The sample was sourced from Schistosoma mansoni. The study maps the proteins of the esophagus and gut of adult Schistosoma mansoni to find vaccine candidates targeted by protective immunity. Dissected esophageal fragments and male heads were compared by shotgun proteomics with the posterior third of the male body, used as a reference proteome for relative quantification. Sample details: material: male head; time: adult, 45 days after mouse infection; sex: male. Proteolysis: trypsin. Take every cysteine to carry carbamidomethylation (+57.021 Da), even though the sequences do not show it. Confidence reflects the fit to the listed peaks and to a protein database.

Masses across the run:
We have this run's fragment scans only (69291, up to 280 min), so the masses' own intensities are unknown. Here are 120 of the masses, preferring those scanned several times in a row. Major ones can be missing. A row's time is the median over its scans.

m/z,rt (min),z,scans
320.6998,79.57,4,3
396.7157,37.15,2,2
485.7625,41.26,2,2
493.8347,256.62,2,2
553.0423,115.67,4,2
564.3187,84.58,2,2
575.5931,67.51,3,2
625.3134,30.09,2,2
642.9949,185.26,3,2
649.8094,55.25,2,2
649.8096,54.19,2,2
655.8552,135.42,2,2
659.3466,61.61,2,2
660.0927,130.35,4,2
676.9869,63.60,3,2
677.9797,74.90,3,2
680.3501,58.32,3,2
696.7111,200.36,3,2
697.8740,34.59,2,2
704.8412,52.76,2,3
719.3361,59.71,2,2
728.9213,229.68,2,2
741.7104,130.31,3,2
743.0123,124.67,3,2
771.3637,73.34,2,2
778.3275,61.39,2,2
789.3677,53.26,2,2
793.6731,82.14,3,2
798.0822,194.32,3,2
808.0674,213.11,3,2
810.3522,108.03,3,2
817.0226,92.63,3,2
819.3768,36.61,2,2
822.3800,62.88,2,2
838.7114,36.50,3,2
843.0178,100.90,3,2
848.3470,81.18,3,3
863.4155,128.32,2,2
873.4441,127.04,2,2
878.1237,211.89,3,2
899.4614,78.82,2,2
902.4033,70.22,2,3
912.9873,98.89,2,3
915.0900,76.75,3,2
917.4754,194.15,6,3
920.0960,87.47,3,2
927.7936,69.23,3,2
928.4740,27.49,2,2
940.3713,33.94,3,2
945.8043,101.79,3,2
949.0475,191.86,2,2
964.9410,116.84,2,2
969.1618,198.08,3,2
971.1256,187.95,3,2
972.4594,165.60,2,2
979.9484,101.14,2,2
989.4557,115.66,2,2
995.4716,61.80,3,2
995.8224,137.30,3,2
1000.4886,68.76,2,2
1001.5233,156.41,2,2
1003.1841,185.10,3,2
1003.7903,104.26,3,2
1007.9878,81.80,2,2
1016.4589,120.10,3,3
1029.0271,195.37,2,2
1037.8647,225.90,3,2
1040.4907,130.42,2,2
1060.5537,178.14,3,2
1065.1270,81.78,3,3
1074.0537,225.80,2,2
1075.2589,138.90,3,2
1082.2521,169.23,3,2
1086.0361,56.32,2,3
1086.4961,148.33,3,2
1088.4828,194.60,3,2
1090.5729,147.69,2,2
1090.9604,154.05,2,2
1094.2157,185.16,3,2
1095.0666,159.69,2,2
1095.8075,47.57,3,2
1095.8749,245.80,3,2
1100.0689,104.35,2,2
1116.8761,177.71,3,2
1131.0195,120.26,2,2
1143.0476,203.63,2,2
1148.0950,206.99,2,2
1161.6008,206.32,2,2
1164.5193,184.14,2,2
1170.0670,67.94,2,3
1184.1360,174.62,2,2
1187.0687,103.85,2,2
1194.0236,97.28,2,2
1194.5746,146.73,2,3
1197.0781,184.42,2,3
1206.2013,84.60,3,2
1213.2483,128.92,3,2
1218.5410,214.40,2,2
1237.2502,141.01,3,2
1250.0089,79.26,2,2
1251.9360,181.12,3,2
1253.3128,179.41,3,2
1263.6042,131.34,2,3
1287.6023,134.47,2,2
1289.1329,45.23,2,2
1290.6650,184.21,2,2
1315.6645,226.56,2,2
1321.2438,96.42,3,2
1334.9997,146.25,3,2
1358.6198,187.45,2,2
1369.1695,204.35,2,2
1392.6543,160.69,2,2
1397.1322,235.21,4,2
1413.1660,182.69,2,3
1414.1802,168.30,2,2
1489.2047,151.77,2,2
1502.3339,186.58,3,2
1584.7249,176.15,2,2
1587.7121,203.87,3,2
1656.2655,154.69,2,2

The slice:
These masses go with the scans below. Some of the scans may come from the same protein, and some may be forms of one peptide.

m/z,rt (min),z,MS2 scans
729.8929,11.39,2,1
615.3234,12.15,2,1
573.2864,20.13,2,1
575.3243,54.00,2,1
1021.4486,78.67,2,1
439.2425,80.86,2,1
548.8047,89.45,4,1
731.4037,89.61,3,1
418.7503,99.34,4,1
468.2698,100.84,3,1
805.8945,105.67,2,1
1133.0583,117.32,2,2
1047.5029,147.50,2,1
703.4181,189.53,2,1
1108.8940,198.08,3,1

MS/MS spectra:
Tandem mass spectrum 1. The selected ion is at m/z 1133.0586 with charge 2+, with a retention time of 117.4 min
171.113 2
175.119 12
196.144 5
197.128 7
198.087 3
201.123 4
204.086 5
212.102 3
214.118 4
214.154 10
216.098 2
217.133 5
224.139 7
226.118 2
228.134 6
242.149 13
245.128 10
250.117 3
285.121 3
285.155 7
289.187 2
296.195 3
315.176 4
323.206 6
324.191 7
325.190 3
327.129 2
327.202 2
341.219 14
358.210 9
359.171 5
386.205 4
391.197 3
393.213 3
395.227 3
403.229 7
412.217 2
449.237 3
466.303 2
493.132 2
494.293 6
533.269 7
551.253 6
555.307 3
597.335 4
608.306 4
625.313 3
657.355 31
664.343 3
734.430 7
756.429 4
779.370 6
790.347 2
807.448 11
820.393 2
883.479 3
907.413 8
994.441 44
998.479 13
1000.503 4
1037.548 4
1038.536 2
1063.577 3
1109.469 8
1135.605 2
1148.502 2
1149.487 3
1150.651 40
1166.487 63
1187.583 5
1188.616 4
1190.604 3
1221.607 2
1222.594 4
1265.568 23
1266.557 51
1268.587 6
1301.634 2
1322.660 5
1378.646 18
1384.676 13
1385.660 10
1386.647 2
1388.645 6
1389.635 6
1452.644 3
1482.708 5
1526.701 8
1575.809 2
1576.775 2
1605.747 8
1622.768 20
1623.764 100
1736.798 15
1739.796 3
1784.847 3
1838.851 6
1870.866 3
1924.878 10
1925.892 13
Likeliest peptide: QLVSTNPFIVGDSSSAEETAGR
Match confidence: 99%
Assignments:
mz,ion
175.119,y1
533.269,y5
820.393,y8
907.413,y9
994.441,y10
1109.469,y11
1166.487,y12
1265.568,y13
1378.646,y14
1622.768,y16
1736.798,y17
1924.878,y19
242.149,b2
341.219,b3
1148.502,y12-18
1149.487,y12-17
1605.747,y16-17
224.139,b2-18
323.206,b3-18
324.191,b3-17
214.154,a2
358.210,internal-PFI
359.171,internal-NPF
1925.892,y19 M+1

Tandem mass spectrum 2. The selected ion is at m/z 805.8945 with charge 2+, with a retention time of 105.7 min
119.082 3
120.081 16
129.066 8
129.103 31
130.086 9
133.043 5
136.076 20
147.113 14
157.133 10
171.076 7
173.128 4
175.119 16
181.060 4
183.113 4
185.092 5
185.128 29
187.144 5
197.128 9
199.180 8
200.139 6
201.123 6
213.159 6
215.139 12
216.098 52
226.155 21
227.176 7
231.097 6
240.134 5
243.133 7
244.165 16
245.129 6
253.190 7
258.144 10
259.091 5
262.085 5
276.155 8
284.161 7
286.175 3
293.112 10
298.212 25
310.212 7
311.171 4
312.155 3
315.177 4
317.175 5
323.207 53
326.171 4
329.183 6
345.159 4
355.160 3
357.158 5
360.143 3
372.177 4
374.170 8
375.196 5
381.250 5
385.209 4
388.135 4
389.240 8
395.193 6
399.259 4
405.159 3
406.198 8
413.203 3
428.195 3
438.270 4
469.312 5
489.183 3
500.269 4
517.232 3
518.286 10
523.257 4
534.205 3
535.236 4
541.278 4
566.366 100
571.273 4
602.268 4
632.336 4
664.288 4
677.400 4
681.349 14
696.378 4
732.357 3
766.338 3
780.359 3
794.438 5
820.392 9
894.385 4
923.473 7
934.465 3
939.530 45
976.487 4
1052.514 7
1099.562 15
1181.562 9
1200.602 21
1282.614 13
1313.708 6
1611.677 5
Likeliest peptide: TNLTEEELYEIEK
Match confidence: 99%
Assignments:
mz,ion
147.113,y1
276.155,y2
389.240,y3
518.286,y4
681.349,y5
794.438,y6
923.473,y7
1052.514,y8
1181.562,y9
1282.614,y10
216.098,b2
329.183,b3
129.103,y1-18
130.086,y1-17
258.144,y2-18
500.269,y4-18
311.171,b3-18
312.155,b3-17
413.203,b4-17
360.143,internal-TEE
372.177,internal-EEL
388.135,internal-EEE
406.198,internal-ELY
489.183,internal-TEEE
136.076,imm(Y)

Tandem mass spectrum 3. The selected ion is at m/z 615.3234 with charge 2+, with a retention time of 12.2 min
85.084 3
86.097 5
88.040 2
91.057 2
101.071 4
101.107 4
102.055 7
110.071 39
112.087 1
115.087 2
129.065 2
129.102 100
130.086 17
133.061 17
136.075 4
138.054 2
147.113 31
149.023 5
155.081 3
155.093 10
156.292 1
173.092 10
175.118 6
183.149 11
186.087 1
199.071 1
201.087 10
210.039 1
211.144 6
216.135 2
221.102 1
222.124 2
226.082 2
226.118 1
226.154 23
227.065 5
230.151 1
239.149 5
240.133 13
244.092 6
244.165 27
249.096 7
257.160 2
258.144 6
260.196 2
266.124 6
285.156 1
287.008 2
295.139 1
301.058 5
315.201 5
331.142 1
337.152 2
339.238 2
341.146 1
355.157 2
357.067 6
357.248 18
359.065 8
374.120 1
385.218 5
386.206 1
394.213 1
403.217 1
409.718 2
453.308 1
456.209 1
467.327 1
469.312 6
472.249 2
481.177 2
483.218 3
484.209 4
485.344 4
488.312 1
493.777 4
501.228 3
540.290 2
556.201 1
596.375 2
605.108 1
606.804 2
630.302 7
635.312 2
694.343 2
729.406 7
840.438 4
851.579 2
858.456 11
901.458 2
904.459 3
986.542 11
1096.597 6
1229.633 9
Likeliest peptide: DQKEDEKPIK
Match confidence: 99%
Assignments:
mz,ion
147.113,y1
260.196,y2
357.248,y3
485.344,y4
729.406,y6
858.456,y7
986.542,y8
493.777,y8^2+
244.092,b2
501.228,b4
129.102,y1-18
130.086,y1-17
339.238,y3-18
596.375,y5-18
840.438,y7-18
1096.597,y9-18
226.082,b2-18
227.065,b2-17
355.157,b3-17
483.218,b4-18
484.209,b4-17
88.040,a1
606.804,precursor-17^2+
1229.633,precursor
374.120,internal-EDE
86.097,imm(L/I)
101.071,imm(Q)
101.107,imm(K)
102.055,imm(E)

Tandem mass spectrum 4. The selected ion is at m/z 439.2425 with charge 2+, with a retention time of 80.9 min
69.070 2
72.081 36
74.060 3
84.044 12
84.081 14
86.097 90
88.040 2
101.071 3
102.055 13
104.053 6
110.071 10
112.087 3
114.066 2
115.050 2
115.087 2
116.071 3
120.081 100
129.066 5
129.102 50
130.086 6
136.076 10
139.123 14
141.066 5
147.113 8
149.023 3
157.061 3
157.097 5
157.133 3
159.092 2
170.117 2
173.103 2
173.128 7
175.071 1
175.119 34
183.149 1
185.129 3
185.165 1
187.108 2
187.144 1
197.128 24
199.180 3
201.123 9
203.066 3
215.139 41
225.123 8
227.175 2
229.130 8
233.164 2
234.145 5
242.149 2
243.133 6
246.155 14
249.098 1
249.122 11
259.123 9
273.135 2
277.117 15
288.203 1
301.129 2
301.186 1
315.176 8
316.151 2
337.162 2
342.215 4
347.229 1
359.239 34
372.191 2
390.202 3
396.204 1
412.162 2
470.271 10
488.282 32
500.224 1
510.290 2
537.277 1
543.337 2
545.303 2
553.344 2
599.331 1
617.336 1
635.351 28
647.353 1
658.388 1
Likeliest peptide: ELFELAR
Match confidence: 99%
Assignments:
mz,ion
175.119,y1
246.155,y2
359.239,y3
488.282,y4
635.351,y5
243.133,b2
390.202,b3
229.130,y2-17
342.215,y3-17
470.271,y4-18
617.336,y5-18
225.123,b2-18
372.191,b3-18
102.055,a1
215.139,a2
157.133,internal-LA-28
185.129,internal-LA
249.122,internal-FE-28
277.117,internal-FE
84.044,imm(E-18)
86.097,imm(L/I)
112.087,imm(R-17)
120.081,imm(F)

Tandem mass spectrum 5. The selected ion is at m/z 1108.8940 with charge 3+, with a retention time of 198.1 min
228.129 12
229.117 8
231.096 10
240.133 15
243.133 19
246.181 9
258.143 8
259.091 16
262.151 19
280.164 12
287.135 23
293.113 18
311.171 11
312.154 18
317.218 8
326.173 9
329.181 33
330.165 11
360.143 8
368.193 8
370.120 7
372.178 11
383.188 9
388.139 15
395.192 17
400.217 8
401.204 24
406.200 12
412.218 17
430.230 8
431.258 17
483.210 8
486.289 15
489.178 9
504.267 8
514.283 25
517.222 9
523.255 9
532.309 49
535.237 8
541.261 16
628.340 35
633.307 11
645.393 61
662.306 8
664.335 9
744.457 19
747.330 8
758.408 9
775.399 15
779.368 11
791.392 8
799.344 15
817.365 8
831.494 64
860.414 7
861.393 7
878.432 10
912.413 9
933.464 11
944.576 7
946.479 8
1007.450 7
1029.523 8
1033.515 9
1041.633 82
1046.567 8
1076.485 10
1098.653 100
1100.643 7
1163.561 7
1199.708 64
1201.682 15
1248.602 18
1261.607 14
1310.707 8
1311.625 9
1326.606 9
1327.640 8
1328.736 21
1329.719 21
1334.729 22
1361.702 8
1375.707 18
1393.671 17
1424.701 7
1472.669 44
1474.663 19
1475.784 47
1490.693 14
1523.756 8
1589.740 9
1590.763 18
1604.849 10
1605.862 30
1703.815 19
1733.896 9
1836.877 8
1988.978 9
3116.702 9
Likeliest peptide: TNLTEEELYEIEKQEFETGPLSVLTNAVK
Match confidence: 99%
Assignments:
mz,ion
246.181,y2
317.218,y3
431.258,y4
532.309,y5
645.393,y6
744.457,y7
831.494,y8
944.576,y9
1041.633,y10
1098.653,y11
1199.708,y12
1328.736,y13
1604.849,y15
329.181,b3
430.230,b4
817.365,b7
258.143,y5-17^2+
311.171,b3-18
312.154,b3-17
412.218,b4-18
541.261,b5-18
799.344,b7-18
1076.485,b9-17
1703.815,b14-17
231.096,internal-TE
243.133,internal-EL
259.091,internal-EE
287.135,internal-TNA
293.113,internal-YE
360.143,internal-TEE
372.178,internal-EEL
400.217,internal-LTNA
406.200,internal-ELY
535.237,internal-EELY

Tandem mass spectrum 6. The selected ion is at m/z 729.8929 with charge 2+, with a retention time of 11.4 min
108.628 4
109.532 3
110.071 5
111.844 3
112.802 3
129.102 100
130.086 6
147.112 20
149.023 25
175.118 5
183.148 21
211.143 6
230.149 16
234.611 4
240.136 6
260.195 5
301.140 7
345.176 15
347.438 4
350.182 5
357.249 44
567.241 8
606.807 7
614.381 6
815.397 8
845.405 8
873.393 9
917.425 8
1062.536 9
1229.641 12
Against scan 3, the neutral mass is about 229.14 Da heavier. Shared peaks include that scan's y1, y2 and y3.
Likeliest peptide: TKDQKEDEKPIK
Match confidence: 99%
Assignments:
mz,ion
147.112,y1
260.195,y2
357.249,y3
614.381,y5
1229.641,y10
230.149,b2
345.176,b3
845.405,b7
129.102,y1-18
130.086,y1-17
606.807,y10-17^2+

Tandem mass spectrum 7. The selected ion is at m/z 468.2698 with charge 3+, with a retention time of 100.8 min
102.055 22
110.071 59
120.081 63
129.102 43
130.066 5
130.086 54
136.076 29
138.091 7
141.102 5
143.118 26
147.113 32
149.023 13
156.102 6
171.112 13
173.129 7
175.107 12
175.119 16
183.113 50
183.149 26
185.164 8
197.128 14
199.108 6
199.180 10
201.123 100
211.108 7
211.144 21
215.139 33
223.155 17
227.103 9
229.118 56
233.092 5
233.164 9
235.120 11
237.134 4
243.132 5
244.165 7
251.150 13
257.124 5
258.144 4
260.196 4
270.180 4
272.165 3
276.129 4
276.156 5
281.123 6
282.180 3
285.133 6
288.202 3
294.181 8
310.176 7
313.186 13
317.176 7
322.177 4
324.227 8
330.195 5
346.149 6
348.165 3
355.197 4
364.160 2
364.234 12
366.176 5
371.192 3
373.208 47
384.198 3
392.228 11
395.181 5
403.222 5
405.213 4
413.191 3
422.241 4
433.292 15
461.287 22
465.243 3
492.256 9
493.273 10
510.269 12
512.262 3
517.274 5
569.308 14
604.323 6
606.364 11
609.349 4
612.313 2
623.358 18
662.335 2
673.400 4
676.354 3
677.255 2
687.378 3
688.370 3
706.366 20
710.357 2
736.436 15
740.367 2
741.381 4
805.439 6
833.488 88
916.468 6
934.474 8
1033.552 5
Likeliest peptide: EVVELPLLHPEK
Match confidence: 99%
Assignments:
mz,ion
147.113,y1
276.156,y2
373.208,y3
510.269,y4
736.436,y6
833.488,y7
229.118,b2
129.102,y1-18
130.086,y1-17
258.144,y2-18
130.066,y2-17^2+
355.197,y3-18
492.256,y4-18
211.108,b2-18
310.176,b3-18
102.055,a1
201.123,a2
183.149,internal-LP-28
199.108,internal-PE-28
211.144,internal-LP
215.139,internal-EL-28
223.155,internal-LH-28
227.103,internal-PE
235.120,internal-HP
243.132,internal-EL
251.150,internal-LH
324.227,internal-LPL
346.149,internal-HPE-18
364.160,internal-HPE
364.234,internal-LLH
461.287,internal-PLLH
687.378,internal-PLLHPE
110.071,imm(H)
Probably mixed in: TTGIVEVHFQFK, charge 3, m/z 469.25; its peaks: y2 294.181, y3 422.241, y4 569.308, y5 706.366, y6 805.439, y7 934.474, y8 1033.552

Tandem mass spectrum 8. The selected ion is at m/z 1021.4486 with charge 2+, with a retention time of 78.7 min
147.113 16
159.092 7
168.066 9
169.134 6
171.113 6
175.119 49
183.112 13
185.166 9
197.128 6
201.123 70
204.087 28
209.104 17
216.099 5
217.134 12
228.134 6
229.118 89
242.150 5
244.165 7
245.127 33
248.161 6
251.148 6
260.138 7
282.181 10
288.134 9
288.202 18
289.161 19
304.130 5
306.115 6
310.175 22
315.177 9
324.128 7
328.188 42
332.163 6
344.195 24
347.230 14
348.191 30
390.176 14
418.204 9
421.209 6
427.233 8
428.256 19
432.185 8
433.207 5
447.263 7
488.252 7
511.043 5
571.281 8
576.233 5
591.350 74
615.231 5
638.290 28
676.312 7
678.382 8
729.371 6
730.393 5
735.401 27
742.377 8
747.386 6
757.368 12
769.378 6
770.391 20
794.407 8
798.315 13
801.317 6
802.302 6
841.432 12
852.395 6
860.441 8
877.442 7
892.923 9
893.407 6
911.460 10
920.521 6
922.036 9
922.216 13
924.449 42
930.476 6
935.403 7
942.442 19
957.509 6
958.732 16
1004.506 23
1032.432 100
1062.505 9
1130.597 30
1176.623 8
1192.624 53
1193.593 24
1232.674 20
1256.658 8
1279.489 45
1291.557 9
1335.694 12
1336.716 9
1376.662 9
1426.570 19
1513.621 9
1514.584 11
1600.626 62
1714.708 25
Likeliest peptide: EVVISSFSCPHCGYENR isolated at M+1
Match confidence: 99%
Assignments:
mz,ion
175.119,y1
289.161,y2
418.204,y3
638.290,y5
798.315,y6
1032.432,y8
1279.489,y10
1426.570,y11
1600.626,y13
229.118,b2
328.188,b3
310.175,b3-18
201.123,a2
615.231,internal-PHCGY

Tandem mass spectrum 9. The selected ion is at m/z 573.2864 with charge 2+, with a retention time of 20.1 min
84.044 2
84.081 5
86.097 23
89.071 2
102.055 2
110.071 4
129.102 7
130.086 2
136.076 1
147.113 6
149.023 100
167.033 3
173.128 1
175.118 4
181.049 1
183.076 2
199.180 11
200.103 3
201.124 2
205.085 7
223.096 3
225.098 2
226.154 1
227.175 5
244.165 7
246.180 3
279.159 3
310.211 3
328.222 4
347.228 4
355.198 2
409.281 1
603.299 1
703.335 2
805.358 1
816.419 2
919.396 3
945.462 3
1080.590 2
Likeliest peptide: IINSDTEEPK
Match confidence: 99%
Assignments:
mz,ion
147.113,y1
244.165,y2
603.299,y5
805.358,y7
919.396,y8
227.175,b2
129.102,y1-18
130.086,y1-17
226.154,y2-18
355.198,y3-18
199.180,a2
84.044,imm(E-18)
84.081,imm(K-17)
86.097,imm(L/I)
102.055,imm(E)

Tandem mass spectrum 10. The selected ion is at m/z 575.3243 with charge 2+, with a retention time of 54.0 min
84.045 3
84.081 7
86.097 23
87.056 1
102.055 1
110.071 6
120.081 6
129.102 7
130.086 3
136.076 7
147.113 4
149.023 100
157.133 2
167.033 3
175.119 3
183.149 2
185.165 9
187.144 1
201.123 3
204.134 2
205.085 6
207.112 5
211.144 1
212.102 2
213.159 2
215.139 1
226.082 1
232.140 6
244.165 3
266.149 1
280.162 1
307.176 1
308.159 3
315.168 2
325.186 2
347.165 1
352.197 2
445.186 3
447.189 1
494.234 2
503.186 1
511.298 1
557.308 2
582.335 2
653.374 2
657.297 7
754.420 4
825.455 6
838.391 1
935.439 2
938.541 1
Likeliest peptide: NPLATAAAAPRP
Match confidence: 99%
Assignments:
mz,ion
511.298,y5
582.335,y6
653.374,y7
754.420,y8
825.455,y9
938.541,y10
212.102,b2
325.186,b3
352.197,y3-17
307.176,b3-18
308.159,b3-17
87.056,a1
86.097,imm(L/I)

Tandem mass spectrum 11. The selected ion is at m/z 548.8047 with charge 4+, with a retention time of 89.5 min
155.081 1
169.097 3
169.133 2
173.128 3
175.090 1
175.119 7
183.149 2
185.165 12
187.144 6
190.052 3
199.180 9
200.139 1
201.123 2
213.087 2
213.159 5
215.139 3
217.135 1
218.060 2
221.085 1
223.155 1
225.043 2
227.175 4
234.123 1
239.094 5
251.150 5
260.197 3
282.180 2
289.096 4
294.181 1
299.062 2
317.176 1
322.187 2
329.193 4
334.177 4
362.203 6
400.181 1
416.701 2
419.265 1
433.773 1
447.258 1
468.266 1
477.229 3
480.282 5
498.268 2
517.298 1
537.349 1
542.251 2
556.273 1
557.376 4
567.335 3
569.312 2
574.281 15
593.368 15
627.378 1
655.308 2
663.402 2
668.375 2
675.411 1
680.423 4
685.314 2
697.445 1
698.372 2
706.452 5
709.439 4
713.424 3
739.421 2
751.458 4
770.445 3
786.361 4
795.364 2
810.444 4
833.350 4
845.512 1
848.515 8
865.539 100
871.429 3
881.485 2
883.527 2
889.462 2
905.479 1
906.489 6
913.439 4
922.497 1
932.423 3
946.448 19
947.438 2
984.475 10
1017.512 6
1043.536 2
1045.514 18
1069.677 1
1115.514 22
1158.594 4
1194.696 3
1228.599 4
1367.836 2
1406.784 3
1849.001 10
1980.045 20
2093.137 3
Likeliest peptide: VLMATNRPDTLDPALVRPGR
Match confidence: 90%
Assignments:
mz,ion
175.119,y1
329.193,y3
697.445,y6
865.539,y8
1194.696,y11
1406.784,y13
1849.001,y17
1980.045,y18
2093.137,y19
698.372,y19^3+
213.159,b2
468.266,y4-17
567.335,y5-17
680.423,y6-17
751.458,y7-17
848.515,y8-17
498.268,b5-18
185.165,a2
282.180,internal-PAL
537.349,internal-PALVR

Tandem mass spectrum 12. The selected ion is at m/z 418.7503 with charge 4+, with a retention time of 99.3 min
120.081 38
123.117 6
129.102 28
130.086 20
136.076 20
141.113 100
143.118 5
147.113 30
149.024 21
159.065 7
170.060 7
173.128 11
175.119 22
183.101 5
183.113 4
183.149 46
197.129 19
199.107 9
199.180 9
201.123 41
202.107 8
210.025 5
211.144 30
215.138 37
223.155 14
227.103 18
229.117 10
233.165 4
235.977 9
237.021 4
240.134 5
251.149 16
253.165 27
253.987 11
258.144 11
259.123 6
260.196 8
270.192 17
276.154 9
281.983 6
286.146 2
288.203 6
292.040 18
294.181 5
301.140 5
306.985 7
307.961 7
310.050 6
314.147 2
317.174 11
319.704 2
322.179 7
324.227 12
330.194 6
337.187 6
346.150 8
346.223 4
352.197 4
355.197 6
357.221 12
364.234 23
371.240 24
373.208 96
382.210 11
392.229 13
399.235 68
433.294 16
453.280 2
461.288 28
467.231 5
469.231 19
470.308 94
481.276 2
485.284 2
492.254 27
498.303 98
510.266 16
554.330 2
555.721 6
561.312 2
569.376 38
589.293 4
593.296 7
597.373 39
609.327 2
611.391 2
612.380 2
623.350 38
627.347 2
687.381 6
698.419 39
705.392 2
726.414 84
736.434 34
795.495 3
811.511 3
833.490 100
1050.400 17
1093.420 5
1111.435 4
Against scan 7, the neutral mass is about 269.18 Da heavier. The peaks in common include that scan's y1, y2, y3, y4, y6 and y7. Moved by the same mass: that scan's b2 to 498.303 (b4 here).
Likeliest peptide: LREVVELPLLHPEK
Match confidence: 99%
Assignments:
mz,ion
147.113,y1
276.154,y2
373.208,y3
510.266,y4
623.350,y5
736.434,y6
833.490,y7
392.229,y10^3+
270.192,b2
399.235,b3
498.303,b4
597.373,b5
726.414,b6
129.102,y1-18
130.086,y1-17
258.144,y2-18
355.197,y3-18
492.254,y4-18
253.165,b2-17
382.210,b3-17
481.276,b4-17
371.240,a3
470.308,a4
569.376,a5
698.419,a6
183.149,internal-LP-28
199.107,internal-PE-28
201.123,internal-EV-28
211.144,internal-LP
223.155,internal-LH-28
227.103,internal-PE
229.117,internal-EV
251.149,internal-LH
324.227,internal-LPL
364.234,internal-LLH
461.288,internal-PLLH
687.381,internal-PLLHPE

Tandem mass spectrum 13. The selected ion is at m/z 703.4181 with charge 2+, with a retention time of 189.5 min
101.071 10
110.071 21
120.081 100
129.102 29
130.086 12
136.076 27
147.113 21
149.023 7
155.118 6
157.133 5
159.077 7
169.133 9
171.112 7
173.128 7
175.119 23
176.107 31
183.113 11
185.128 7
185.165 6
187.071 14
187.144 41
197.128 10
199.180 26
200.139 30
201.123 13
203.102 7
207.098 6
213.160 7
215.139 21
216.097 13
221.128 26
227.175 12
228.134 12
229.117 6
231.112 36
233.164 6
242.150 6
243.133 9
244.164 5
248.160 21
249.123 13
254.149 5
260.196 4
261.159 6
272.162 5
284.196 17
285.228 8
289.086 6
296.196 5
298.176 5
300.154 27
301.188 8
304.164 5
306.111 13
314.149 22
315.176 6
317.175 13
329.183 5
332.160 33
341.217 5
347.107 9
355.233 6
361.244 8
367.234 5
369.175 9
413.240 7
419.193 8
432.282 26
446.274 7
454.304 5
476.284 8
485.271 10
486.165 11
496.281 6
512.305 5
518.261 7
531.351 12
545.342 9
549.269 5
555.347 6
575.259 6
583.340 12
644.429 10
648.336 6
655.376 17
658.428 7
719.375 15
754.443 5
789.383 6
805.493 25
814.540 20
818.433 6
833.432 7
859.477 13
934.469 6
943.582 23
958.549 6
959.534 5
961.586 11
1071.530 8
Likeliest peptide: FTTIEGLLVAITK
Match confidence: 99%
Assignments:
mz,ion
147.113,y1
248.160,y2
361.244,y3
432.282,y4
531.351,y5
644.429,y6
814.540,y8
943.582,y9
249.123,b2
129.102,y1-18
130.086,y1-17
231.112,b2-18
332.160,b3-18
221.128,a2
284.196,internal-GLL
300.154,internal-IEG
413.240,internal-IEGL
120.081,imm(F)

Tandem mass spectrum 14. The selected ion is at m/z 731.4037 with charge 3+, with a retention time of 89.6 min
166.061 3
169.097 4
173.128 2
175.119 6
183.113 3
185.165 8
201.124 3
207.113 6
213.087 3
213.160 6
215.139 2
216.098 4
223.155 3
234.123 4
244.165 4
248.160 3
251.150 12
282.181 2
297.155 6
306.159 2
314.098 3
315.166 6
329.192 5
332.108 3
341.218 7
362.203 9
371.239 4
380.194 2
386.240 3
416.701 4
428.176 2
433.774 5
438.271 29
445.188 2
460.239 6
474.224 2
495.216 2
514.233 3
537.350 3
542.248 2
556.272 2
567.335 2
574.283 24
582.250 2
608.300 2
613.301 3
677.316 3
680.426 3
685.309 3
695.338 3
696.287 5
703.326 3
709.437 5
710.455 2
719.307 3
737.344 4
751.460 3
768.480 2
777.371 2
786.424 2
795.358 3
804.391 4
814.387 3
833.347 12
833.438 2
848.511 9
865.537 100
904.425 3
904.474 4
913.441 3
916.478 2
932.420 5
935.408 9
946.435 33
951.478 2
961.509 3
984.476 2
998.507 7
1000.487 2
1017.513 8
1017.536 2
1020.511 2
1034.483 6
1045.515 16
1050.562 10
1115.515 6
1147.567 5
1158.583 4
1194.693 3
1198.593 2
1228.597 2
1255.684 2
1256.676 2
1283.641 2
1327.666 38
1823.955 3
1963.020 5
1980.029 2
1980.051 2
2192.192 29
The same neutral mass as scan 11, at another charge and at about the same time. Shared peaks include scan 11's b2, y1, y3, y8, y11 and y18.
Likeliest peptide: VLMATNRPDTLDPALVRPGR
Match confidence: 90%
Assignments:
mz,ion
175.119,y1
329.192,y3
768.480,y7
865.537,y8
1194.693,y11
1980.051,y18
213.160,b2
786.424,b7
998.507,b9
1327.666,b12
567.335,y5-17
680.426,y6-17
751.460,y7-17
848.511,y8-17
1963.020,y18-17
613.301,b6-17
185.165,a2
2192.192,precursor
282.181,internal-PAL
537.350,internal-PALVR
542.248,internal-PDTLD
Probably mixed in: LHEDLSHNVLVTMEPDSGAK, charge 3, m/z 731.36; its peaks: b2 251.150, y4 362.203, b3 380.194, b4 495.216, y6 574.283, b5 608.300, b6 695.338, y7 703.326, y9 935.408, b8 946.435, y10 1034.483, y11 1147.567, b10 1158.583

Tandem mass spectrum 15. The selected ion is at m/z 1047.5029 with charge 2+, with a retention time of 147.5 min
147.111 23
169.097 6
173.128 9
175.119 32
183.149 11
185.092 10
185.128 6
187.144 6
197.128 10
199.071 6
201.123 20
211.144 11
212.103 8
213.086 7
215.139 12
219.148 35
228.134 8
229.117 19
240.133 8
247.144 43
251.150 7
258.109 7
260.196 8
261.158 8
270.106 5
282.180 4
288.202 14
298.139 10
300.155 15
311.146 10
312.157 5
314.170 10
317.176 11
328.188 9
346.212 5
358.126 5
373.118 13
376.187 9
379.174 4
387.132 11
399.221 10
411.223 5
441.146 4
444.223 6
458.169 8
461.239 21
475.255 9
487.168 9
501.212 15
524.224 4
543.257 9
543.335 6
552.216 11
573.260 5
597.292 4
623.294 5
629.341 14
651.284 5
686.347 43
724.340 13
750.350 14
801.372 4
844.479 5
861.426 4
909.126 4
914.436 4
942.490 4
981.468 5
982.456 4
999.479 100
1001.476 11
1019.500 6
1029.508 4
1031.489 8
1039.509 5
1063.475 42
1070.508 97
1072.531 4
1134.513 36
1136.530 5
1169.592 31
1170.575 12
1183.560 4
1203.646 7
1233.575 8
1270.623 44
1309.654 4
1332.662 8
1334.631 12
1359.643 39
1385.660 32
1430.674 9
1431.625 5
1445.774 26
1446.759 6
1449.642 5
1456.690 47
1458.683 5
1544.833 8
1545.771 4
Likeliest peptide: FVVDLADTVAPTDIEEGM[+15.9949]R
Match confidence: 99%
Assignments:
mz,ion
175.119,y1
379.174,y3
750.350,y6
1063.475,y9
1134.513,y10
1233.575,y11
1334.631,y12
1449.642,y13
247.144,b2
346.212,b3
461.239,b4
861.426,b8
573.260,y5-64
686.347,y6-64
801.372,y7-64
999.479,y9-64
1070.508,y10-64
1270.623,y12-64
1385.660,y13-64
1431.625,y13-18
1456.690,y14-64
942.490,b9-18
219.148,a2
300.155,internal-DLA
314.170,internal-VVD
328.188,internal-VDL
399.221,internal-VDLA

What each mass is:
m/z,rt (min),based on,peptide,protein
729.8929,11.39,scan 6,TKDQKEDEKPIK,26S proteasome regulatory subunit 7 (G4V969)
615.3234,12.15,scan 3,DQKEDEKPIK,26S proteasome regulatory subunit 7 (G4V969)
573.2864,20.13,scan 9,IINSDTEEPK,26S proteasome regulatory subunit 7 (G4V969)
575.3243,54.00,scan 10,NPLATAAAAPRP,Small nuclear ribonucleoprotein Sm D2 (G4VT90)
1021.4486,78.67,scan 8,EVVISSFSCPHCGYENR isolated at M+1,Putative zinc finger protein (A0A3Q0KMC4)
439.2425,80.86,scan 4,ELFELAR,26S proteasome regulatory subunit 7 (G4V969)
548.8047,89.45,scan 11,VLMATNRPDTLDPALVRPGR,26S proteasome regulatory subunit 7 (G4V969)
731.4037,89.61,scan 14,VLMATNRPDTLDPALVRPGR,26S proteasome regulatory subunit 7 (G4V969)
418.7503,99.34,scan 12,LREVVELPLLHPEK,26S proteasome regulatory subunit 7 (G4V969)
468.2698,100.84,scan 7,EVVELPLLHPEK,26S proteasome regulatory subunit 7 (G4V969)
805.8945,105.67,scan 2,TNLTEEELYEIEK,Small nuclear ribonucleoprotein Sm D2 (G4VT90)
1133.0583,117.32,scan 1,QLVSTNPFIVGDSSSAEETAGR,Putative zinc finger protein (A0A3Q0KMC4)
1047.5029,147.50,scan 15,FVVDLADTVAPTDIEEGM[+15.9949]R,26S proteasome regulatory subunit 7 (G4V969)
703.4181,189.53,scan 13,FTTIEGLLVAITK,Putative zinc finger protein (A0A3Q0KMC4)
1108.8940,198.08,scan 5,TNLTEEELYEIEKQEFETGPLSVLTNAVK,Small nuclear ribonucleoprotein Sm D2 (G4VT90)

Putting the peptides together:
- Scans 1, 8 and 13: 3 peptides of Putative zinc finger protein (A0A3Q0KMC4). These scans cover residues 42-58 and 334-368 of its 442 residues.
- Scans 2, 5 and 10: 3 peptides of Small nuclear ribonucleoprotein Sm D2 (G4VT90). These scans cover residues 10-38 and 113-124 of its 124 residues.
- Scans 3, 4, 6, 7, 9, 11, 12, 14 and 15: 8 peptides of 26S proteasome regulatory subunit 7 (G4V969). These scans cover residues 12-23, 101-110, 121-139, 187-200, 259-265 and 317-336 of its 433 residues.